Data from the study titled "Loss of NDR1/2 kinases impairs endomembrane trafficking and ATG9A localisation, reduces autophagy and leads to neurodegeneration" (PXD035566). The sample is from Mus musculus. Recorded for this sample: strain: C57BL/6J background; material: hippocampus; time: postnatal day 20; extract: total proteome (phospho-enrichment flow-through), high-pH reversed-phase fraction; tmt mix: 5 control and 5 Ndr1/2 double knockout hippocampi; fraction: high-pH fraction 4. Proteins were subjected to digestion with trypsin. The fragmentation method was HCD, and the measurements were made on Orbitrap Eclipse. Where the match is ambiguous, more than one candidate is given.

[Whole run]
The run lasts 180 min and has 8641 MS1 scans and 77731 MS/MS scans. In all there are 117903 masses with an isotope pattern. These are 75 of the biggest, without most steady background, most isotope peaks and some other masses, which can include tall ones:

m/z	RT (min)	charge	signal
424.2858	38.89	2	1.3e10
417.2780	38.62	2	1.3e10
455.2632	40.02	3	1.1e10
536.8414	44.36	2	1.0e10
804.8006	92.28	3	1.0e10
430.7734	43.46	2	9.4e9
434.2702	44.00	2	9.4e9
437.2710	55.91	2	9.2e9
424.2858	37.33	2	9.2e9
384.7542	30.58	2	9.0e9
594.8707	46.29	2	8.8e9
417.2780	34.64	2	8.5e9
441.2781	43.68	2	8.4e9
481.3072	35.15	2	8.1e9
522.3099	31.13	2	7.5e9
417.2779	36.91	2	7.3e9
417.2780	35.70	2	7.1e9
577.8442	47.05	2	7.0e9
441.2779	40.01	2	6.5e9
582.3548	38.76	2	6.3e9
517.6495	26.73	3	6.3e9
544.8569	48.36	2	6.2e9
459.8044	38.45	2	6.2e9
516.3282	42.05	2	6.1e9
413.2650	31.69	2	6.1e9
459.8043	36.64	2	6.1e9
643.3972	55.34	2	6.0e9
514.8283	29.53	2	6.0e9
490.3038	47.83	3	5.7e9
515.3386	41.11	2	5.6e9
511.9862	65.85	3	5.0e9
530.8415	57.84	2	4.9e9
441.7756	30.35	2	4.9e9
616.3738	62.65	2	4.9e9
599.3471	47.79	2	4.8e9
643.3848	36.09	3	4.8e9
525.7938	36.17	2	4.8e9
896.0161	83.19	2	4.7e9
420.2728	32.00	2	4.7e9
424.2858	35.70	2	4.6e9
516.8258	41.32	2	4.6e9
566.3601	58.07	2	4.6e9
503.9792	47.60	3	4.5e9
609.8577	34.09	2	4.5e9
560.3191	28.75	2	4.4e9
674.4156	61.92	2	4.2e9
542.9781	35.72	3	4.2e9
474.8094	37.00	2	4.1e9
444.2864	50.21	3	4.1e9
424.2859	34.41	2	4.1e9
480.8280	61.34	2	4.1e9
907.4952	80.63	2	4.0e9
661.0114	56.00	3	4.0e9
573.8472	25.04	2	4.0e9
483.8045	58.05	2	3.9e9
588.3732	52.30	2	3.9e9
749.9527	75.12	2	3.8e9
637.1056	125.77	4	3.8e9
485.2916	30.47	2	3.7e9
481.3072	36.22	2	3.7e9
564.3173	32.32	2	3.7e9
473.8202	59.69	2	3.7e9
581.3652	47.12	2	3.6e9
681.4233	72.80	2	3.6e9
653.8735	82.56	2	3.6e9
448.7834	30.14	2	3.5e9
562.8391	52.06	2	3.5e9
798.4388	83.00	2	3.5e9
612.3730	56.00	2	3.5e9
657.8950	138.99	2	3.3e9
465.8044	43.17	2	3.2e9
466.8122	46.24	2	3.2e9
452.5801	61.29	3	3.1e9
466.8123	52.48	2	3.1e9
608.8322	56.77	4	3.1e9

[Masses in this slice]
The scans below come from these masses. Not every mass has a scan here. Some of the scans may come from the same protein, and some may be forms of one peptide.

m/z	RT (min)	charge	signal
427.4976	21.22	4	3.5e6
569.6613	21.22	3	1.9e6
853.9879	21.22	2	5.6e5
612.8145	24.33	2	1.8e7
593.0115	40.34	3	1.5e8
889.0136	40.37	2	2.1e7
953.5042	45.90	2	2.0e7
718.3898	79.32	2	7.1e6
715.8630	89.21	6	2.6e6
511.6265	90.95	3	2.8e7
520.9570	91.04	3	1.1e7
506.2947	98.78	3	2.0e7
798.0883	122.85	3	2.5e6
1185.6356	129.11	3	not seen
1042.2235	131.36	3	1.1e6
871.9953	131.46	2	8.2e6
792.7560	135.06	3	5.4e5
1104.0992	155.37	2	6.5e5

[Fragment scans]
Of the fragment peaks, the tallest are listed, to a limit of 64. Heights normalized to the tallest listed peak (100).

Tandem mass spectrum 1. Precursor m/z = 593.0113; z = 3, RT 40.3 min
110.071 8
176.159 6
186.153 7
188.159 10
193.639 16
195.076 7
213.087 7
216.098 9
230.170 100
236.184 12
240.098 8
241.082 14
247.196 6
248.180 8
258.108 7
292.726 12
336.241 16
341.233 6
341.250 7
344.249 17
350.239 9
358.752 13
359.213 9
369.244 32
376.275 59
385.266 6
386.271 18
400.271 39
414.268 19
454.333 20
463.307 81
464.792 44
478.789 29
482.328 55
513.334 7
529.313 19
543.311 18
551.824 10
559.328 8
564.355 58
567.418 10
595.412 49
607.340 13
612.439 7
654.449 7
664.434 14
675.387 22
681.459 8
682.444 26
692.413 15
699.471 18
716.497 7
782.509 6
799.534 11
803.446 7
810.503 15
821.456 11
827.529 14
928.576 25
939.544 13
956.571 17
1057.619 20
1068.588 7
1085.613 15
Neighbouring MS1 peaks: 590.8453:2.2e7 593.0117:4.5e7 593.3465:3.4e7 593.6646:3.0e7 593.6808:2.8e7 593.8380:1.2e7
Match: (+229.16)-RLLSQEEQTSK(+229.16)
Match probability: 99%
Runners-up: none close
Source protein: Ras/Rap GTPase-activating protein SynGAP (Syngap1, F6SEU4)
Peaks accounted for:
110.071 8 unassigned
176.159 6 unassigned
186.153 7 unassigned
188.159 10 unassigned
193.639 16 b1++
195.076 7 unassigned
213.087 7 unassigned
216.098 9 internal SQ
230.170 100 whole tag
236.184 12 unassigned
240.098 8 internal QE-H2O
241.082 14 unassigned
247.196 6 unassigned
248.180 8 unassigned
258.108 7 internal QE
292.726 12 unassigned
336.241 16 unassigned
341.233 6 b4-H2O++
341.250 7 unassigned
344.249 17 unassigned
350.239 9 b4++
358.752 13 unassigned
359.213 9 unassigned
369.244 32 unassigned
376.275 59 y1
385.266 6 unassigned
386.271 18 b1
400.271 39 unassigned
414.268 19 b5++
454.333 20 unassigned
463.307 81 y2
464.792 44 unassigned
478.789 29 b6++
482.328 55 b2-NH3
513.334 7 unassigned
529.313 19 unassigned
543.311 18 b7++
551.824 10 unassigned
559.328 8 unassigned
564.355 58 y3
567.418 10 unassigned
595.412 49 b3-NH3
607.340 13 b8++
612.439 7 b3
654.449 7 unassigned
664.434 14 unassigned
675.387 22 y4-NH3
681.459 8 b4-H2O
682.444 26 b4-NH3
692.413 15 y4
699.471 18 b4
716.497 7 unassigned
782.509 6 unassigned
799.534 11 a5
803.446 7 y5-H2O
810.503 15 b5-NH3
821.456 11 y5
827.529 14 b5
928.576 25 a6
939.544 13 b6-NH3
956.571 17 b6
1057.619 20 a7
1068.588 7 b7-NH3
1085.613 15 b7

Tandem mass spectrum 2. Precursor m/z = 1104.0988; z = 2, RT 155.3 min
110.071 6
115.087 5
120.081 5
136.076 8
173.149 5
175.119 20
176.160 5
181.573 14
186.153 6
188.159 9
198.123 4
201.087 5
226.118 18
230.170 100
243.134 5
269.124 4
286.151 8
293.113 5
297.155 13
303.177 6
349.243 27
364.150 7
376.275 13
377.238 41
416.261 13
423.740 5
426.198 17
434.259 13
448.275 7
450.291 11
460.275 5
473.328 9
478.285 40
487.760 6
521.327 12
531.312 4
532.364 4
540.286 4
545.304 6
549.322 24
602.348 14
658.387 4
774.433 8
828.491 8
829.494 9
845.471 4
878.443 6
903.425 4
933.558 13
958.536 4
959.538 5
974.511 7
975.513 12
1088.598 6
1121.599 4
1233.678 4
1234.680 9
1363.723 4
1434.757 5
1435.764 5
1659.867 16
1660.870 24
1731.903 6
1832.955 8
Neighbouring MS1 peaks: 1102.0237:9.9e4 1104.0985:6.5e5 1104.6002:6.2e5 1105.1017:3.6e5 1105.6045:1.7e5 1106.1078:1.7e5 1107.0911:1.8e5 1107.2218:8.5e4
Match: (+229.16)-FTAPQAELYEAVLEIQR
Match probability: 99%
Runners-up: none close
Source protein: Xaa-Pro aminopeptidase 3 (Xpnpep3, B7ZMP1)
Peaks accounted for:
110.071 6 unassigned
115.087 5 unassigned
120.081 5 imm. F
136.076 8 imm. Y
173.149 5 unassigned
175.119 20 y1
176.160 5 unassigned
181.573 14 unassigned
186.153 6 unassigned
188.159 9 unassigned
198.123 4 unassigned
201.087 5 unassigned
226.118 18 unassigned
230.170 100 whole tag
243.134 5 unassigned
269.124 4 unassigned
286.151 8 y2-NH3
293.113 5 unassigned
297.155 13 internal APQ
303.177 6 y2
349.243 27 a1
364.150 7 internal YEA
376.275 13 unassigned
377.238 41 b1
416.261 13 y3
423.740 5 unassigned
426.198 17 internal PQAE
434.259 13 unassigned
448.275 7 unassigned
450.291 11 a2
460.275 5 b2-H2O
473.328 9 unassigned
478.285 40 b2
487.760 6 unassigned
521.327 12 a3
531.312 4 b3-H2O
532.364 4 unassigned
540.286 4 unassigned
545.304 6 y4
549.322 24 b3
602.348 14 unassigned
658.387 4 y5
774.433 8 b5
828.491 8 y7
829.494 9 unassigned
845.471 4 b6
878.443 6 unassigned
903.425 4 unassigned
933.558 13 unassigned
958.536 4 unassigned
959.538 5 unassigned
974.511 7 b7
975.513 12 unassigned
1088.598 6 unassigned
1121.599 4 unassigned
1233.678 4 y10
1234.680 9 unassigned
1363.723 4 unassigned
1434.757 5 unassigned
1435.764 5 unassigned
1659.867 16 unassigned
1660.870 24 unassigned
1731.903 6 unassigned
1832.955 8 unassigned

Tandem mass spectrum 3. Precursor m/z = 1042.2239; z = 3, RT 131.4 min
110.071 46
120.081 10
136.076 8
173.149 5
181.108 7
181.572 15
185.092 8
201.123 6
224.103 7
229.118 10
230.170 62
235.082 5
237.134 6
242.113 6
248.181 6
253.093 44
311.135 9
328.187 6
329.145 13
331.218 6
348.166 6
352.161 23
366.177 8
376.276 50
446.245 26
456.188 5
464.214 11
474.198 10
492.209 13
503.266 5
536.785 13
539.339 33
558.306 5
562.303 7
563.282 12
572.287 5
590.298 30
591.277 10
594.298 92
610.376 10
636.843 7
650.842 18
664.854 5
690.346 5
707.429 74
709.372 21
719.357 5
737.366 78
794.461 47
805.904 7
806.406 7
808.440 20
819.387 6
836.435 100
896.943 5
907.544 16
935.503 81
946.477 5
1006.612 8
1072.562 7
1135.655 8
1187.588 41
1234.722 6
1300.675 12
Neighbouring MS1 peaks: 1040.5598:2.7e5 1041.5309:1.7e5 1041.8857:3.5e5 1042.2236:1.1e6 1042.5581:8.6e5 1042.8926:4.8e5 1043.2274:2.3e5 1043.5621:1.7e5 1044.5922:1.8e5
Match: (+229.16)-TDGSFVVHDIPSGSYVVEVISPAYK(+229.16)
Match probability: 99%
Runners-up: none close
Source protein: Endoplasmic reticulum membrane protein complex subunit 7 (Emc7, Q9EP72)
Peaks accounted for:
110.071 46 imm. H
120.081 10 imm. F
136.076 8 imm. Y
173.149 5 unassigned
181.108 7 unassigned
181.572 15 unassigned
185.092 8 internal PS
201.123 6 internal IS
224.103 7 internal PSG-H2O
229.118 10 internal DI
230.170 62 whole tag
235.082 5 unassigned
237.134 6 internal VH
242.113 6 internal PSG
248.181 6 unassigned
253.093 44 internal HD
311.135 9 unassigned
328.187 6 internal VVE
329.145 13 internal PSGS
331.218 6 b1
348.166 6 unassigned
352.161 23 internal VHD
366.177 8 internal HDI
376.276 50 y1
446.245 26 b2
456.188 5 unassigned
464.214 11 unassigned
474.198 10 unassigned
492.209 13 internal PSGSY
503.266 5 b3
536.785 13 b8++
539.339 33 y2
558.306 5 unassigned
562.303 7 a4
563.282 12 unassigned
572.287 5 b4-H2O
590.298 30 b4
591.277 10 internal PSGSYV
594.298 92 b9++
610.376 10 y3
636.843 7 unassigned
650.842 18 b10++
664.854 5 unassigned
690.346 5 unassigned
707.429 74 y4
709.372 21 a5
719.357 5 b5-H2O
737.366 78 b5
794.461 47 y5
805.904 7 b14-H2O++
806.406 7 b14-H2O++ isotope
808.440 20 a6
819.387 6 unassigned
836.435 100 b6
896.943 5 unassigned
907.544 16 y6
935.503 81 b7
946.477 5 unassigned
1006.612 8 y7
1072.562 7 b8
1135.655 8 y8
1187.588 41 b9
1234.722 6 y9
1300.675 12 b10

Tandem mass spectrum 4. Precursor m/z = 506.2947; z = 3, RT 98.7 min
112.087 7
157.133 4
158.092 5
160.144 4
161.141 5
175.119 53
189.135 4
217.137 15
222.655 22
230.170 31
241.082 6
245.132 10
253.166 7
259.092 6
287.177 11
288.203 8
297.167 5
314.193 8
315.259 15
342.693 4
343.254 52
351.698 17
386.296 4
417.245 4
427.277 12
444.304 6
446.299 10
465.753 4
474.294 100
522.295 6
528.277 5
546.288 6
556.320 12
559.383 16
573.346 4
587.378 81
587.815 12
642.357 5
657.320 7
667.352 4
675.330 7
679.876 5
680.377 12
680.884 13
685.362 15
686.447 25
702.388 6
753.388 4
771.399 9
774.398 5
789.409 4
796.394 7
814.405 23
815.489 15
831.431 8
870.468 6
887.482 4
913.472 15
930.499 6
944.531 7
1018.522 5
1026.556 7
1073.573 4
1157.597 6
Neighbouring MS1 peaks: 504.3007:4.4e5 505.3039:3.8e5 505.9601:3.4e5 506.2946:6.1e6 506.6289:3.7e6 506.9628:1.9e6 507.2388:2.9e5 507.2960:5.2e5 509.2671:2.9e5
Match: (+229.16)-LMLVEEELRR
Match probability: 99%
Runners-up: none close
Source protein: Ras/Rap GTPase-activating protein SynGAP (Syngap1, F6SEU4)
Peaks accounted for:
112.087 7 imm. R-NH3
157.133 4 unassigned
158.092 5 y1-NH3
160.144 4 unassigned
161.141 5 unassigned
175.119 53 y1
189.135 4 unassigned
217.137 15 internal ML-CO
222.655 22 y3++
230.170 31 whole tag
241.082 6 internal EE-H2O
245.132 10 internal ML
253.166 7 unassigned
259.092 6 internal EE
287.177 11 y4++
288.203 8 unassigned
297.167 5 unassigned
314.193 8 y2-NH3
315.259 15 a1
342.693 4 y5-H2O++
343.254 52 b1
351.698 17 y5++
386.296 4 unassigned
417.245 4 unassigned
427.277 12 y3-NH3
444.304 6 y3
446.299 10 a2
465.753 4 y7++
474.294 100 b2
522.295 6 y8++
528.277 5 internal EELR
546.288 6 unassigned
556.320 12 y4-NH3
559.383 16 a3
573.346 4 y4
587.378 81 b3
587.815 12 y9++
642.357 5 unassigned
657.320 7 unassigned
667.352 4 unassigned
675.330 7 unassigned
679.876 5 unassigned
680.377 12 unassigned
680.884 13 unassigned
685.362 15 y5-NH3
686.447 25 b4
702.388 6 y5
753.388 4 unassigned
771.399 9 unassigned
774.398 5 unassigned
789.409 4 unassigned
796.394 7 unassigned
814.405 23 y6-NH3
815.489 15 b5
831.431 8 y6
870.468 6 unassigned
887.482 4 unassigned
913.472 15 y7-NH3
930.499 6 y7
944.531 7 b6
1018.522 5 unassigned
1026.556 7 y8-NH3
1073.573 4 b7
1157.597 6 y9-NH3

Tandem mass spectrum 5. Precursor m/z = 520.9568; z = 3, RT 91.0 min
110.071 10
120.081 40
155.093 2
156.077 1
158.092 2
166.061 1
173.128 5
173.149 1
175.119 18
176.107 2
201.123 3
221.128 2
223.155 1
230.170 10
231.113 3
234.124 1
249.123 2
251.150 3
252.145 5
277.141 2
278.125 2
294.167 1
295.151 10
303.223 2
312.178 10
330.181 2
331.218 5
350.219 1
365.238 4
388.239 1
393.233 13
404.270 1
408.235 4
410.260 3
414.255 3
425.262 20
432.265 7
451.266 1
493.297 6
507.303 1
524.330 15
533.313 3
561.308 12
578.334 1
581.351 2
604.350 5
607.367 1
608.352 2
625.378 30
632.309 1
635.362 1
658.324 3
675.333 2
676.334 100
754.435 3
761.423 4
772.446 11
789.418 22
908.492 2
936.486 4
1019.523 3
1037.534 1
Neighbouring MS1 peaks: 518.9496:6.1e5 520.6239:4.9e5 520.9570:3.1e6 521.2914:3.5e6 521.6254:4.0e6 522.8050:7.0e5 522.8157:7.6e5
Match: (+229.16)-TTEDLFTVIHR
Match probability: 99%
Runners-up: none close
Source protein: NHS-like protein 2 (Nhsl2, B1AXH1)
Peaks accounted for:
110.071 10 imm. H
120.081 40 imm. F
155.093 2 unassigned
156.077 1 unassigned
158.092 2 y1-NH3
166.061 1 unassigned
173.128 5 internal TV-CO
173.149 1 unassigned
175.119 18 y1
176.107 2 unassigned
201.123 3 internal TV
221.128 2 internal FT-CO
223.155 1 internal IH-CO
230.170 10 whole tag
231.113 3 internal FT-H2O
234.124 1 unassigned
249.123 2 internal FT
251.150 3 internal IH
252.145 5 unassigned
277.141 2 unassigned
278.125 2 unassigned
294.167 1 y2-H2O
295.151 10 y2-NH3
303.223 2 a1
312.178 10 y2
330.181 2 unassigned
331.218 5 b1
350.219 1 internal VIH
365.238 4 unassigned
388.239 1 unassigned
393.233 13 unassigned
404.270 1 a2
408.235 4 y3-NH3
410.260 3 unassigned
414.255 3 b2-H2O
425.262 20 y3
432.265 7 b2
451.266 1 internal TVIH
493.297 6 unassigned
507.303 1 y4-NH3
524.330 15 y4
533.313 3 a3
561.308 12 b3
578.334 1 unassigned
581.351 2 unassigned
604.350 5 unassigned
607.367 1 y5-H2O
608.352 2 y5-NH3
625.378 30 y5
632.309 1 unassigned
635.362 1 unassigned
658.324 3 b4-H2O
675.333 2 unassigned
676.334 100 b4
754.435 3 y6-H2O
761.423 4 a5
772.446 11 y6
789.418 22 b5
908.492 2 a6
936.486 4 b6
1019.523 3 b7-H2O
1037.534 1 b7

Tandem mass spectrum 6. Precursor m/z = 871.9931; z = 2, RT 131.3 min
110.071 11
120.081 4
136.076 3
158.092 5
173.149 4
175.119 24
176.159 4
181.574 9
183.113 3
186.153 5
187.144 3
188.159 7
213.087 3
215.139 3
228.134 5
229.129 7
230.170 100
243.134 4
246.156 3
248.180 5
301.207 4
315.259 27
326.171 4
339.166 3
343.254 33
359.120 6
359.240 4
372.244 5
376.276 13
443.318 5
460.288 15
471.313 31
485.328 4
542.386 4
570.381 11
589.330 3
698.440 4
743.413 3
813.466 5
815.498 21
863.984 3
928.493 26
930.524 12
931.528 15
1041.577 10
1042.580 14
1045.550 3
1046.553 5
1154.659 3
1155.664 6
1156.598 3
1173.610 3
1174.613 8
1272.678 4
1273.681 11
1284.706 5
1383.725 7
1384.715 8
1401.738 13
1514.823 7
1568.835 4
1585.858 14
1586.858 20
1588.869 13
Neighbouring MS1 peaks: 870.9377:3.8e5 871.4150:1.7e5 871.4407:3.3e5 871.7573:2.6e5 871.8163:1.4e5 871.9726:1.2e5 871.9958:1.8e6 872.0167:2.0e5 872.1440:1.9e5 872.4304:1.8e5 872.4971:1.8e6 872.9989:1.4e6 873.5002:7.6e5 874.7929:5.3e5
Match: (+229.16)-IQVQDDLLETLAR
Match probability: 99%
Runners-up: none close
Source protein: Disintegrin and metalloproteinase domain-containing protein 11 (Adam11, Q9R1V4)
Peaks accounted for:
110.071 11 unassigned
120.081 4 unassigned
136.076 3 unassigned
158.092 5 y1-NH3
173.149 4 unassigned
175.119 24 y1
176.159 4 unassigned
181.574 9 unassigned
183.113 3 unassigned
186.153 5 unassigned
187.144 3 internal TL-CO
188.159 7 unassigned
213.087 3 unassigned
215.139 3 internal TL
228.134 5 internal QV
229.129 7 y2-NH3
230.170 100 whole tag
243.134 4 internal LE
246.156 3 y2
248.180 5 unassigned
301.207 4 unassigned
315.259 27 a1
326.171 4 unassigned
339.166 3 unassigned
343.254 33 b1
359.120 6 internal QDD
359.240 4 y3
372.244 5 unassigned
376.276 13 unassigned
443.318 5 a2
460.288 15 y4
471.313 31 b2
485.328 4 unassigned
542.386 4 a3
570.381 11 b3
589.330 3 y5
698.440 4 b4
743.413 3 unassigned
813.466 5 b5
815.498 21 y7
863.984 3 unassigned
928.493 26 b6
930.524 12 y8
931.528 15 unassigned
1041.577 10 b7
1042.580 14 unassigned
1045.550 3 y9
1046.553 5 unassigned
1154.659 3 b8
1155.664 6 unassigned
1156.598 3 unassigned
1173.610 3 y10
1174.613 8 unassigned
1272.678 4 y11
1273.681 11 unassigned
1284.706 5 unassigned
1383.725 7 unassigned
1384.715 8 unassigned
1401.738 13 unassigned
1514.823 7 unassigned
1568.835 4 unassigned
1585.858 14 unassigned
1586.858 20 unassigned
1588.869 13 unassigned

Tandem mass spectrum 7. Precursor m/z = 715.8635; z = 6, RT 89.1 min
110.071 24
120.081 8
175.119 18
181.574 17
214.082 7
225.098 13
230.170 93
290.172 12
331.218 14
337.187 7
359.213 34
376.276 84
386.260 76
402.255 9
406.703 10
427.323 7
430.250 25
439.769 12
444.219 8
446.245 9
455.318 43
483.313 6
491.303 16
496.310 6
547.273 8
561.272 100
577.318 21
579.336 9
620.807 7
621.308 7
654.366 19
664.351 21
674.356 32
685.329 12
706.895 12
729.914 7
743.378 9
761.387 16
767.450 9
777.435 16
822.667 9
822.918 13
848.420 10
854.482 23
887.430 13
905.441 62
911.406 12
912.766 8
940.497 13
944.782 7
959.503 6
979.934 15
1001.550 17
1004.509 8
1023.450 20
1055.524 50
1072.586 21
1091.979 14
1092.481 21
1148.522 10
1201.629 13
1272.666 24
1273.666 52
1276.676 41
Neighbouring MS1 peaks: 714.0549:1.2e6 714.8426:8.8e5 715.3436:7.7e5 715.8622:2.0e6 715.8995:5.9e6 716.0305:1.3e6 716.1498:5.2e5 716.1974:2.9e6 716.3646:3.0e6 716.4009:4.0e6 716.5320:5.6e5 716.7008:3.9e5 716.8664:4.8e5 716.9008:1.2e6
Match: (+229.16)-SEDLSSGVPK(+229.16)PPAASILHSHSYSDEFGPSGTDFTRR
Match probability: 99%
Runners-up: none close
Source protein: Ras/Rap GTPase-activating protein SynGAP (Syngap1, F6SEU4)
Peaks accounted for:
110.071 24 imm. H
120.081 8 imm. F
175.119 18 y1
181.574 17 unassigned
214.082 7 unassigned
225.098 13 unassigned
230.170 93 whole tag
290.172 12 y4++
331.218 14 y2
337.187 7 internal PPAA
359.213 34 unassigned
376.276 84 unassigned
386.260 76 unassigned
402.255 9 unassigned
406.703 10 unassigned
427.323 7 unassigned
430.250 25 unassigned
439.769 12 unassigned
444.219 8 unassigned
446.245 9 b2
455.318 43 unassigned
483.313 6 unassigned
491.303 16 unassigned
496.310 6 unassigned
547.273 8 y10++
561.272 100 b3
577.318 21 unassigned
579.336 9 y4
620.807 7 y11++
621.308 7 y11++ isotope
654.366 19 unassigned
664.351 21 unassigned
674.356 32 b4
685.329 12 y12++
706.895 12 unassigned
729.914 7 b10++
743.378 9 b5-H2O
761.387 16 b5
767.450 9 unassigned
777.435 16 unassigned
822.667 9 unassigned
822.918 13 unassigned
848.420 10 b6
854.482 23 unassigned
887.430 13 b7-H2O
905.441 62 b7
911.406 12 y16++
912.766 8 unassigned
940.497 13 unassigned
944.782 7 y26+++
959.503 6 unassigned
979.934 15 y17++
1001.550 17 unassigned
1004.509 8 b8
1023.450 20 y18++
1055.524 50 unassigned
1072.586 21 unassigned
1091.979 14 y19++
1092.481 21 y19++ isotope
1148.522 10 y20++
1201.629 13 unassigned
1272.666 24 unassigned
1273.666 52 unassigned
1276.676 41 unassigned

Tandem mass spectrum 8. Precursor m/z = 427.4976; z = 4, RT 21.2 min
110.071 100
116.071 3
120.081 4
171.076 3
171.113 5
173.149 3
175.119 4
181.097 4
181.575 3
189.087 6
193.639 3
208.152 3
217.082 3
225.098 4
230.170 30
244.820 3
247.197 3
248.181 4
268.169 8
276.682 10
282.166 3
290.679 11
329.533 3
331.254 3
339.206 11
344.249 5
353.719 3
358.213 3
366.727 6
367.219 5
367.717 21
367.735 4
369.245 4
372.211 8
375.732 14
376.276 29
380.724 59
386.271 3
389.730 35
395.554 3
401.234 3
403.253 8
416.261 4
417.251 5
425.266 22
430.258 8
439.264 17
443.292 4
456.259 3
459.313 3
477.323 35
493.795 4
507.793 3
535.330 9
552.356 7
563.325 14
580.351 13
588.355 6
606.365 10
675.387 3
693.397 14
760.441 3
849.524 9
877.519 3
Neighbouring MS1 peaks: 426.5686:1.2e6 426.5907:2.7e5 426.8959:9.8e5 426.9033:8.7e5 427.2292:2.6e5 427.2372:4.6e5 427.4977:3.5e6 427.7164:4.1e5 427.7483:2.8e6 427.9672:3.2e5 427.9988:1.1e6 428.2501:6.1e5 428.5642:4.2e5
Match: (+229.16)-RGHPTVHSETK(+229.16)
Match probability: 99%
Runners-up: none close
Source protein: Disintegrin and metalloproteinase domain-containing protein 11 (Adam11, Q9R1V4)
Peaks accounted for:
110.071 100 imm. H
116.071 3 unassigned
120.081 4 unassigned
171.076 3 unassigned
171.113 5 unassigned
173.149 3 unassigned
175.119 4 unassigned
181.097 4 unassigned
181.575 3 unassigned
189.087 6 internal SE-CO
193.639 3 b1++
208.152 3 unassigned
217.082 3 internal SE
225.098 4 internal HS
230.170 30 whole tag
244.820 3 unassigned
247.197 3 unassigned
248.181 4 unassigned
268.169 8 unassigned
276.682 10 unassigned
282.166 3 b3-NH3++
290.679 11 b3++
329.533 3 unassigned
331.254 3 unassigned
339.206 11 b4++
344.249 5 unassigned
353.719 3 unassigned
358.213 3 unassigned
366.727 6 unassigned
367.219 5 unassigned
367.717 21 unassigned
367.735 4 unassigned
369.245 4 unassigned
372.211 8 unassigned
375.732 14 unassigned
376.276 29 y1
380.724 59 b5-H2O++
386.271 3 b1
389.730 35 b5++
395.554 3 unassigned
401.234 3 unassigned
403.253 8 unassigned
416.261 4 unassigned
417.251 5 unassigned
425.266 22 unassigned
430.258 8 b6-H2O++
439.264 17 b6++
443.292 4 b2
456.259 3 y6-H2O++
459.313 3 y2-H2O
477.323 35 y2
493.795 4 unassigned
507.793 3 b7++
535.330 9 unassigned
552.356 7 a3
563.325 14 b3-NH3
580.351 13 b3
588.355 6 y3-H2O
606.365 10 y3
675.387 3 y4-H2O
693.397 14 y4
760.441 3 b5-H2O
849.524 9 a6
877.519 3 b6

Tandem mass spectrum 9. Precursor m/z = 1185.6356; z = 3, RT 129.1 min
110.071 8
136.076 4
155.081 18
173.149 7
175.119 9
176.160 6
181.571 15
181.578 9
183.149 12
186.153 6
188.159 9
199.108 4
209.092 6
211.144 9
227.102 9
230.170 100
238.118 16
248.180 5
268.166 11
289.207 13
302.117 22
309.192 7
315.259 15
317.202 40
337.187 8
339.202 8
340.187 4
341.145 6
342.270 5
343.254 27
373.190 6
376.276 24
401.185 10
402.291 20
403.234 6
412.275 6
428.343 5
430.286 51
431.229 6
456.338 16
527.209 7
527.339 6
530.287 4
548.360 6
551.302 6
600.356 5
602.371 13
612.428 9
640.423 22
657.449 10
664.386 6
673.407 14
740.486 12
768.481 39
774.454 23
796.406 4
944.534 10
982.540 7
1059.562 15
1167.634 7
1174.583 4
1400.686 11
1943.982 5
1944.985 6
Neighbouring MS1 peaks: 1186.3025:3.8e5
Match: (+229.16)-SLPLQPGM(+15.99)VITVEPGIYIPEDDRDAPEK(+229.16) as its M+1 isotope
Match probability: 60%
Runners-up: (+229.16)-SLPLQP(+15.99)GMVITVEPGIYIPEDDRDAPEK(+229.16) as its M+1 isotope, probability 25%; (+229.16)-SLPLQPGMVITVEP(+15.99)GIYIPEDDRDAPEK(+229.16) as its M+1 isotope, probability 5%
Source protein: Xaa-Pro aminopeptidase 3 (Xpnpep3, B7ZMP1)
Peaks accounted for (first sequence):
110.071 8 unassigned
136.076 4 imm. Y
155.081 18 unassigned
173.149 7 unassigned
175.119 9 unassigned
176.160 6 unassigned
181.571 15 unassigned
181.578 9 unassigned
183.149 12 unassigned
186.153 6 unassigned
188.159 9 unassigned
199.108 4 unassigned
209.092 6 unassigned
211.144 9 unassigned
227.102 9 unassigned
230.170 100 whole tag
238.118 16 unassigned
248.180 5 unassigned
268.166 11 internal PGI
289.207 13 a1
302.117 22 internal PGM(+15.99)
309.192 7 unassigned
315.259 15 unassigned
317.202 40 b1
337.187 8 unassigned
339.202 8 internal PLQ
340.187 4 internal IPE
341.145 6 unassigned
342.270 5 unassigned
343.254 27 unassigned
373.190 6 unassigned
376.276 24 y1
401.185 10 internal PGM(+15.99)V
402.291 20 a2
403.234 6 unassigned
412.275 6 b2-H2O
428.343 5 unassigned
430.286 51 b2
431.229 6 internal PGIY
456.338 16 unassigned
527.209 7 unassigned
527.339 6 b3
530.287 4 y7++
548.360 6 unassigned
551.302 6 unassigned
600.356 5 unassigned
602.371 13 y3
612.428 9 a4
640.423 22 b4
657.449 10 unassigned
664.386 6 unassigned
673.407 14 y4
740.486 12 a5
768.481 39 b5
774.454 23 unassigned
796.406 4 unassigned
944.534 10 y6
982.540 7 unassigned
1059.562 15 y7
1167.634 7 unassigned
1174.583 4 y8
1400.686 11 y10
1943.982 5 y15
1944.985 6 y15 isotope

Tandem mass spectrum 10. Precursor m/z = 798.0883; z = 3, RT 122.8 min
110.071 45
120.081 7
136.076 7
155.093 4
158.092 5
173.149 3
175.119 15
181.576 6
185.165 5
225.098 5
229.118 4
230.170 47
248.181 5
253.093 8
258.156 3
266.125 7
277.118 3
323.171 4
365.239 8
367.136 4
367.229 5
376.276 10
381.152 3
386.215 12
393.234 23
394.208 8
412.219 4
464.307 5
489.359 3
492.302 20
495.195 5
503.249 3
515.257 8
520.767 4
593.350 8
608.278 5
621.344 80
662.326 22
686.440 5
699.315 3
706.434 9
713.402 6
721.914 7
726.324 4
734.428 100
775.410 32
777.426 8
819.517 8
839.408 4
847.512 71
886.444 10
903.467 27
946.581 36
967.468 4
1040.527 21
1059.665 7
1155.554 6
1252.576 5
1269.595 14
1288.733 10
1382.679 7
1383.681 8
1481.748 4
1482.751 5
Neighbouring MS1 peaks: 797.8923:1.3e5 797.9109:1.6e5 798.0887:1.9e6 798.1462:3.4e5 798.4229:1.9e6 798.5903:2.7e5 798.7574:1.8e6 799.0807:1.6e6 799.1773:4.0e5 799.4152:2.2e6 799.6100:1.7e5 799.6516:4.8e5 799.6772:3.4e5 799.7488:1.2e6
Match: (+229.16)-YVELIVINDHQLFEQM(+15.99)R
Match probability: 99%
Runners-up: none close
Source protein: Disintegrin and metalloproteinase domain-containing protein 11 (Adam11, Q9R1V4)
Peaks accounted for:
110.071 45 imm. H
120.081 7 imm. F
136.076 7 imm. Y
155.093 4 unassigned
158.092 5 y1-NH3
173.149 3 unassigned
175.119 15 y1
181.576 6 unassigned
185.165 5 unassigned
225.098 5 internal DH-CO
229.118 4 internal VE
230.170 47 whole tag
248.181 5 unassigned
253.093 8 internal DH
258.156 3 y2-CH4SO
266.125 7 internal HQ
277.118 3 internal FE
323.171 4 unassigned
365.239 8 a1
367.136 4 internal NDH
367.229 5 unassigned
376.276 10 unassigned
381.152 3 internal DHQ
386.215 12 y3-CH4SO
393.234 23 b1
394.208 8 unassigned
412.219 4 unassigned
464.307 5 a2
489.359 3 unassigned
492.302 20 b2
495.195 5 internal NDHQ
503.249 3 unassigned
515.257 8 y4-CH4SO
520.767 4 unassigned
593.350 8 a3
608.278 5 unassigned
621.344 80 b3
662.326 22 y5-CH4SO
686.440 5 unassigned
699.315 3 unassigned
706.434 9 a4
713.402 6 b10++
721.914 7 unassigned
726.324 4 y5
734.428 100 b4
775.410 32 y6-CH4SO
777.426 8 b11++
819.517 8 a5
839.408 4 y6
847.512 71 b5
886.444 10 unassigned
903.467 27 y7-CH4SO
946.581 36 b6
967.468 4 y7
1040.527 21 y8-CH4SO
1059.665 7 b7
1155.554 6 y9-CH4SO
1252.576 5 unassigned
1269.595 14 y10-CH4SO
1288.733 10 b9
1382.679 7 y11-CH4SO
1383.681 8 y11-CH4SO isotope
1481.748 4 y12-CH4SO
1482.751 5 y12-CH4SO isotope

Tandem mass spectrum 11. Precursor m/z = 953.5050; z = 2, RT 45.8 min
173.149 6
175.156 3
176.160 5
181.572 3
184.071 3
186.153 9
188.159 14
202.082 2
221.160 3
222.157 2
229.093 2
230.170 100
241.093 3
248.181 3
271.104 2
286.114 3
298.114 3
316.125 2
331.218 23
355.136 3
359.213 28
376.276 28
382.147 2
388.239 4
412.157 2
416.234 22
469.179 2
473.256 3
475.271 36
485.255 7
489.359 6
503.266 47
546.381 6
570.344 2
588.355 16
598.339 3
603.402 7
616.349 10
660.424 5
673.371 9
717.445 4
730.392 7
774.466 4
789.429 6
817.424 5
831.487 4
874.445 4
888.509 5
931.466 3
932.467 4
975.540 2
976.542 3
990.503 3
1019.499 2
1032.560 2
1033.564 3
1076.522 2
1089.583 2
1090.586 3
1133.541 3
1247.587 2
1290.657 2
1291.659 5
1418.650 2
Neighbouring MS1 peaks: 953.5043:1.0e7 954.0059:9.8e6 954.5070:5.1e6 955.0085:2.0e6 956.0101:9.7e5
Match: (+229.16)-EGSIGGSGGSGGGGGGGLK(+229.16)
Match probability: 99%
Runners-up: none close
Source protein: Ras/Rap GTPase-activating protein SynGAP (Syngap1, F6SEU4)
Peaks accounted for:
173.149 6 unassigned
175.156 3 unassigned
176.160 5 unassigned
181.572 3 unassigned
184.071 3 internal GGS-H2O
186.153 9 unassigned
188.159 14 unassigned
202.082 2 internal GGS
221.160 3 unassigned
222.157 2 unassigned
229.093 2 internal GGGG
230.170 100 whole tag
241.093 3 unassigned
248.181 3 unassigned
271.104 2 unassigned
286.114 3 unassigned
298.114 3 unassigned
316.125 2 unassigned
331.218 23 a1
355.136 3 unassigned
359.213 28 b1
376.276 28 y1
382.147 2 unassigned
388.239 4 a2
412.157 2 unassigned
416.234 22 b2
469.179 2 unassigned
473.256 3 unassigned
475.271 36 a3
485.255 7 b3-H2O
489.359 6 y2
503.266 47 b3
546.381 6 y3
570.344 2 unassigned
588.355 16 a4
598.339 3 b4-H2O
603.402 7 y4
616.349 10 b4
660.424 5 y5
673.371 9 b5
717.445 4 y6
730.392 7 b6
774.466 4 y7
789.429 6 a7
817.424 5 b7
831.487 4 y8
874.445 4 b8
888.509 5 y9
931.466 3 b9
932.467 4 unassigned
975.540 2 y10
976.542 3 unassigned
990.503 3 unassigned
1019.499 2 unassigned
1032.560 2 y11
1033.564 3 y11 isotope
1076.522 2 unassigned
1089.583 2 y12
1090.586 3 y12 isotope
1133.541 3 unassigned
1247.587 2 unassigned
1290.657 2 y15
1291.659 5 unassigned
1418.650 2 unassigned

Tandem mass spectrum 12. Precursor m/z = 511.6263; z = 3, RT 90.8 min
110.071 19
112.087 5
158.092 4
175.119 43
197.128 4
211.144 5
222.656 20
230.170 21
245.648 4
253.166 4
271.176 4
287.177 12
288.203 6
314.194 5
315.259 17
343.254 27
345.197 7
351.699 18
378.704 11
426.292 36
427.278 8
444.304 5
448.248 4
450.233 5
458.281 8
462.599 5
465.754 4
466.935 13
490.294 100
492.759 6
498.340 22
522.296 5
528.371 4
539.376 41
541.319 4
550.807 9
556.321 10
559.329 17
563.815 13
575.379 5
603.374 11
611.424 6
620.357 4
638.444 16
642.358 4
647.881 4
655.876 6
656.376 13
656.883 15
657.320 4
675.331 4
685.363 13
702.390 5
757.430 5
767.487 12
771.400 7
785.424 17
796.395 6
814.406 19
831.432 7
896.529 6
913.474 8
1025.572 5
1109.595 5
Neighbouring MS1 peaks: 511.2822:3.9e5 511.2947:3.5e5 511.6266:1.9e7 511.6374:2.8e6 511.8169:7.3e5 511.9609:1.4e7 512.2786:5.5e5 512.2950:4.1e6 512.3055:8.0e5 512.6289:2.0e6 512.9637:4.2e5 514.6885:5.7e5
Against scan 4, the neutral mass is about 15.99 Da heavier. The peaks in common include scan 4's y3, y3++, y4++, y5, y5++, y6, y7++ and y8++. Shifted by that mass: that scan's b2 to 490.294, b3 to 603.374.
Match: (+229.16)-LM(+15.99)LVEEELRR
Match probability: 99%
Runners-up: none close
Source protein: Ras/Rap GTPase-activating protein SynGAP (Syngap1, F6SEU4)
Peaks accounted for:
110.071 19 unassigned
112.087 5 imm. R-NH3
158.092 4 y1-NH3
175.119 43 y1
197.128 4 unassigned
211.144 5 unassigned
222.656 20 y3++
230.170 21 whole tag
245.648 4 unassigned
253.166 4 unassigned
271.176 4 unassigned
287.177 12 y4++
288.203 6 unassigned
314.194 5 y2-NH3
315.259 17 a1
343.254 27 b1
345.197 7 unassigned
351.699 18 y5++
378.704 11 unassigned
426.292 36 y3-H2O
427.278 8 y3-NH3
444.304 5 y3
448.248 4 unassigned
450.233 5 unassigned
458.281 8 unassigned
462.599 5 unassigned
465.754 4 y7++
466.935 13 unassigned
490.294 100 b2
492.759 6 unassigned
498.340 22 unassigned
522.296 5 y8++
528.371 4 unassigned
539.376 41 b3-CH4SO
541.319 4 unassigned
550.807 9 unassigned
556.321 10 y4-NH3
559.329 17 unassigned
563.815 13 unassigned
575.379 5 a3
603.374 11 b3
611.424 6 unassigned
620.357 4 unassigned
638.444 16 b4-CH4SO
642.358 4 unassigned
647.881 4 unassigned
655.876 6 unassigned
656.376 13 unassigned
656.883 15 unassigned
657.320 4 unassigned
675.331 4 unassigned
685.363 13 y5-NH3
702.390 5 y5
757.430 5 unassigned
767.487 12 b5-CH4SO
771.400 7 unassigned
785.424 17 unassigned
796.395 6 unassigned
814.406 19 y6-NH3
831.432 7 y6
896.529 6 b6-CH4SO
913.474 8 y7-NH3
1025.572 5 y8-H2O
1109.595 5 unassigned

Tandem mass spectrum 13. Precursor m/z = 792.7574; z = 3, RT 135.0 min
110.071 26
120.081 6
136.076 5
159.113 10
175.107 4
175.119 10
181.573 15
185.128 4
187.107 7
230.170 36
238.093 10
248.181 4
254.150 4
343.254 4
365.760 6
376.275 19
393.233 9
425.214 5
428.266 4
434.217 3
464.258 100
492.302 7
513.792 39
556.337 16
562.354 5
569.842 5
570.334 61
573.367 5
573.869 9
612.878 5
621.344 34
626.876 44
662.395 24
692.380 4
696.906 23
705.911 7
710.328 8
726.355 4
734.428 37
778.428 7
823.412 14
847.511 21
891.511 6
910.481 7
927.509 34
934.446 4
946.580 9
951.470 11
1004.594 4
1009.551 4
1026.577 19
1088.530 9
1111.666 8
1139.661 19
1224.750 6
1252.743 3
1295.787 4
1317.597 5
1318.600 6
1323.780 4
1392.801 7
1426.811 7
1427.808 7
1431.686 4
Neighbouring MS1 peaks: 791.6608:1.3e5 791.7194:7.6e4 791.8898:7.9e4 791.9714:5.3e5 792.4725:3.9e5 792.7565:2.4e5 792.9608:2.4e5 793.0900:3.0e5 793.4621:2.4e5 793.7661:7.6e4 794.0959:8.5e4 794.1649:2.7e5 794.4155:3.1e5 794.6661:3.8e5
Compared with scan 10, the neutral mass is about 15.99 Da lighter. Shared peaks include that scan's b1, b2, b3, b4, b5, b6 and y1. Moved by the same mass: scan 10's y5 to 710.328, y6 to 823.412, y7 to 951.470.
Match: (+229.16)-YVELIVINDHQLFEQMR
Match probability: 99%
Runners-up: none close
Source protein: Disintegrin and metalloproteinase domain-containing protein 11 (Adam11, Q9R1V4)
Peaks accounted for:
110.071 26 imm. H
120.081 6 imm. F
136.076 5 imm. Y
159.113 10 unassigned
175.107 4 unassigned
175.119 10 y1
181.573 15 unassigned
185.128 4 unassigned
187.107 7 unassigned
230.170 36 whole tag
238.093 10 unassigned
248.181 4 unassigned
254.150 4 unassigned
343.254 4 unassigned
365.760 6 unassigned
376.275 19 unassigned
393.233 9 b1
425.214 5 unassigned
428.266 4 unassigned
434.217 3 y3
464.258 100 unassigned
492.302 7 b2
513.792 39 unassigned
556.337 16 unassigned
562.354 5 unassigned
569.842 5 unassigned
570.334 61 unassigned
573.367 5 unassigned
573.869 9 unassigned
612.878 5 unassigned
621.344 34 b3
626.876 44 unassigned
662.395 24 unassigned
692.380 4 unassigned
696.906 23 unassigned
705.911 7 unassigned
710.328 8 y5
726.355 4 unassigned
734.428 37 b4
778.428 7 unassigned
823.412 14 y6
847.511 21 b5
891.511 6 unassigned
910.481 7 unassigned
927.509 34 unassigned
934.446 4 y7-NH3
946.580 9 b6
951.470 11 y7
1004.594 4 unassigned
1009.551 4 unassigned
1026.577 19 unassigned
1088.530 9 y8
1111.666 8 unassigned
1139.661 19 unassigned
1224.750 6 unassigned
1252.743 3 unassigned
1295.787 4 unassigned
1317.597 5 y10
1318.600 6 y10 isotope
1323.780 4 unassigned
1392.801 7 unassigned
1426.811 7 unassigned
1427.808 7 unassigned
1431.686 4 unassigned

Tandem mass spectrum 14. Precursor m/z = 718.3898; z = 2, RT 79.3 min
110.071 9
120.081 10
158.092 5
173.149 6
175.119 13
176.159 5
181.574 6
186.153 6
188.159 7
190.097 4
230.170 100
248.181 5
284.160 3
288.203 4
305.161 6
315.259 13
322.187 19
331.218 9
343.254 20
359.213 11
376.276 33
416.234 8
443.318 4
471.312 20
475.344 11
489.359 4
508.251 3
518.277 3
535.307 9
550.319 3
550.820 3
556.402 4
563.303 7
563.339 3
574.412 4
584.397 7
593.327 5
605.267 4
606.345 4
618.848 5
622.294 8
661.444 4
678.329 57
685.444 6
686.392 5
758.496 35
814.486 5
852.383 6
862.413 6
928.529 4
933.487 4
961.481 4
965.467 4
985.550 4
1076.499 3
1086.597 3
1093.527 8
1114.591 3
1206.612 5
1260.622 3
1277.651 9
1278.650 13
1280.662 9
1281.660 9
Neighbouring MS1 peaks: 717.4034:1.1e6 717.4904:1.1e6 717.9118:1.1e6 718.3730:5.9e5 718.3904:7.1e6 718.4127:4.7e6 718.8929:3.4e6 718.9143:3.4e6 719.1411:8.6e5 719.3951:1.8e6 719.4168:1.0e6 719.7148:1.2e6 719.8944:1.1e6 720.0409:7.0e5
Match: (+229.16)-LQITENGEFR
Match probability: 99%
Runners-up: none close
Source protein: Ras/Rap GTPase-activating protein SynGAP (Syngap1, F6SEU4) (or a close relative)
Peaks accounted for:
110.071 9 unassigned
120.081 10 imm. F
158.092 5 y1-NH3
173.149 6 unassigned
175.119 13 y1
176.159 5 unassigned
181.574 6 unassigned
186.153 6 unassigned
188.159 7 unassigned
190.097 4 unassigned
230.170 100 whole tag
248.181 5 unassigned
284.160 3 unassigned
288.203 4 unassigned
305.161 6 y2-NH3
315.259 13 a1
322.187 19 y2
331.218 9 unassigned
343.254 20 b1
359.213 11 unassigned
376.276 33 unassigned
416.234 8 unassigned
443.318 4 a2
471.312 20 b2
475.344 11 unassigned
489.359 4 unassigned
508.251 3 y4
518.277 3 unassigned
535.307 9 unassigned
550.319 3 unassigned
550.820 3 unassigned
556.402 4 a3
563.303 7 unassigned
563.339 3 unassigned
574.412 4 unassigned
584.397 7 b3
593.327 5 unassigned
605.267 4 y5-NH3
606.345 4 unassigned
618.848 5 unassigned
622.294 8 y5
661.444 4 unassigned
678.329 57 unassigned
685.444 6 b4
686.392 5 unassigned
758.496 35 unassigned
814.486 5 b5
852.383 6 y7
862.413 6 unassigned
928.529 4 b6
933.487 4 unassigned
961.481 4 unassigned
965.467 4 y8
985.550 4 b7
1076.499 3 y9-NH3
1086.597 3 a8
1093.527 8 y9
1114.591 3 b8
1206.612 5 unassigned
1260.622 3 unassigned
1277.651 9 unassigned
1278.650 13 unassigned
1280.662 9 unassigned
1281.660 9 unassigned
Apparently also in the isolation window: (+229.16)-EGFDPSVVK(+229.16), 2+, precursor 718.41. Ions: y1 376.276, b2 416.234, y2 475.344, b3 563.303, y3 574.412, y4 661.444, b4 678.329, y5 758.496, b6 862.413, b7 961.481

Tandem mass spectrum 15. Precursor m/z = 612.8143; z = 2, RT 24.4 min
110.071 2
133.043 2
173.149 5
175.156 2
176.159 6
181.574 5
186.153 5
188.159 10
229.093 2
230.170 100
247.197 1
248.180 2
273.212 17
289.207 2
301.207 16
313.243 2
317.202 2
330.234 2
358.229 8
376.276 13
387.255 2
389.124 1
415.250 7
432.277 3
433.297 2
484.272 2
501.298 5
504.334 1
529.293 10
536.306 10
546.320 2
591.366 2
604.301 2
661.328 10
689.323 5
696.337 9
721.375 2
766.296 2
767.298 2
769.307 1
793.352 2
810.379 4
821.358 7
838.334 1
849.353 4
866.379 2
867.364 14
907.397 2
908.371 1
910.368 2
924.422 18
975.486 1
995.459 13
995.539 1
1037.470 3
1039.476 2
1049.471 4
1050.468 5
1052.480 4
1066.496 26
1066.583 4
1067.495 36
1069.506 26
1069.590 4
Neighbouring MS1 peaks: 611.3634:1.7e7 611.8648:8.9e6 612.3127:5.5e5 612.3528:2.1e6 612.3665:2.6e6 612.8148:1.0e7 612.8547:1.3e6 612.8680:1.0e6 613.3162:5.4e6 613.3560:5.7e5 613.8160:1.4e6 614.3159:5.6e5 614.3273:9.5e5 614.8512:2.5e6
Match: (+229.16)-AGGNC(+57.02)C(+57.02)K(+229.16)
Match probability: 99%
Runners-up: none close
Source protein: Disintegrin and metalloproteinase domain-containing protein 11 (Adam11, Q9R1V4)
Peaks accounted for:
110.071 2 unassigned
133.043 2 imm. C(cam)
173.149 5 unassigned
175.156 2 unassigned
176.159 6 unassigned
181.574 5 unassigned
186.153 5 unassigned
188.159 10 unassigned
229.093 2 internal GGN
230.170 100 whole tag
247.197 1 unassigned
248.180 2 unassigned
273.212 17 a1
289.207 2 unassigned
301.207 16 b1
313.243 2 unassigned
317.202 2 unassigned
330.234 2 a2
358.229 8 b2
376.276 13 y1
387.255 2 a3
389.124 1 internal GGNC(+57.02)
415.250 7 b3
432.277 3 unassigned
433.297 2 unassigned
484.272 2 unassigned
501.298 5 a4
504.334 1 unassigned
529.293 10 b4
536.306 10 y2
546.320 2 unassigned
591.366 2 unassigned
604.301 2 precursor-NH3++
661.328 10 a5
689.323 5 b5
696.337 9 y3
721.375 2 unassigned
766.296 2 unassigned
767.298 2 unassigned
769.307 1 unassigned
793.352 2 y4-NH3
810.379 4 y4
821.358 7 a6
838.334 1 unassigned
849.353 4 b6
866.379 2 unassigned
867.364 14 unassigned
907.397 2 y6-NH3
908.371 1 unassigned
910.368 2 unassigned
924.422 18 y6
975.486 1 unassigned
995.459 13 unassigned
995.539 1 unassigned
1037.470 3 unassigned
1039.476 2 unassigned
1049.471 4 unassigned
1050.468 5 unassigned
1052.480 4 unassigned
1066.496 26 unassigned
1066.583 4 unassigned
1067.495 36 unassigned
1069.506 26 unassigned
1069.590 4 unassigned

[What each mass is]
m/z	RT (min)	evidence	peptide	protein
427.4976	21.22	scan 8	(+229.16)-RGHPTVHSETK(+229.16)	Adam11
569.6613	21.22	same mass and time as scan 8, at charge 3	(+229.16)-RGHPTVHSETK(+229.16)	Adam11
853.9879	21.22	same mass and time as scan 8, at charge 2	(+229.16)-RGHPTVHSETK(+229.16)	Adam11
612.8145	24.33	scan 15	(+229.16)-AGGNC(+57.02)C(+57.02)K(+229.16)	Adam11
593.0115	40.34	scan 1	(+229.16)-RLLSQEEQTSK(+229.16)	Syngap1
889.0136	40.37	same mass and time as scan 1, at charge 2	(+229.16)-RLLSQEEQTSK(+229.16)	Syngap1
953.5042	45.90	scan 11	(+229.16)-EGSIGGSGGSGGGGGGGLK(+229.16)	Syngap1
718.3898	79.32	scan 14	(+229.16)-LQITENGEFR	Syngap1 (or a close relative)
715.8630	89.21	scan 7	(+229.16)-SEDLSSGVPK(+229.16)PPAASILHSHSYSDEFGPSGTDFTRR	Syngap1
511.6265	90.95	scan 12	(+229.16)-LM(+15.99)LVEEELRR	Syngap1
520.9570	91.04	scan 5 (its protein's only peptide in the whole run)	(+229.16)-TTEDLFTVIHR	Nhsl2 (rests on one peptide)
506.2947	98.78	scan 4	(+229.16)-LMLVEEELRR	Syngap1
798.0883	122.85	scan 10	(+229.16)-YVELIVINDHQLFEQM(+15.99)R	Adam11
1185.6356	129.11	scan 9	(+229.16)-SLPLQPGM(+15.99)VITVEPGIYIPEDDRDAPEK(+229.16) as its M+1 isotope (site uncertain)	Xpnpep3
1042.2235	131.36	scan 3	(+229.16)-TDGSFVVHDIPSGSYVVEVISPAYK(+229.16)	Emc7
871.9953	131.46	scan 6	(+229.16)-IQVQDDLLETLAR	Adam11
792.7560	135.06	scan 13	(+229.16)-YVELIVINDHQLFEQMR	Adam11
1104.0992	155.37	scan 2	(+229.16)-FTAPQAELYEAVLEIQR	Xpnpep3

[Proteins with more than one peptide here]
- Scans 1, 4, 7, 11, 12 and 14: 5 peptides of Ras/Rap GTPase-activating protein SynGAP (Syngap1, F6SEU4). These scans cover residues 985-1020, 1109-1127, 1219-1229, 1263-1272 and 1326-1335 of its 1340 residues. 1 of the peptides could also come from a close relative.
- Scans 2 and 9: 2 peptides of Xaa-Pro aminopeptidase 3 (Xpnpep3, B7ZMP1). These scans cover residues 353-369 and 438-465 of its 506 residues.
- Scans 6, 8, 10, 13 and 15: 4 peptides of Disintegrin and metalloproteinase domain-containing protein 11 (Adam11, Q9R1V4). These scans cover residues 233-260, 303-315 and 473-479 of its 773 residues.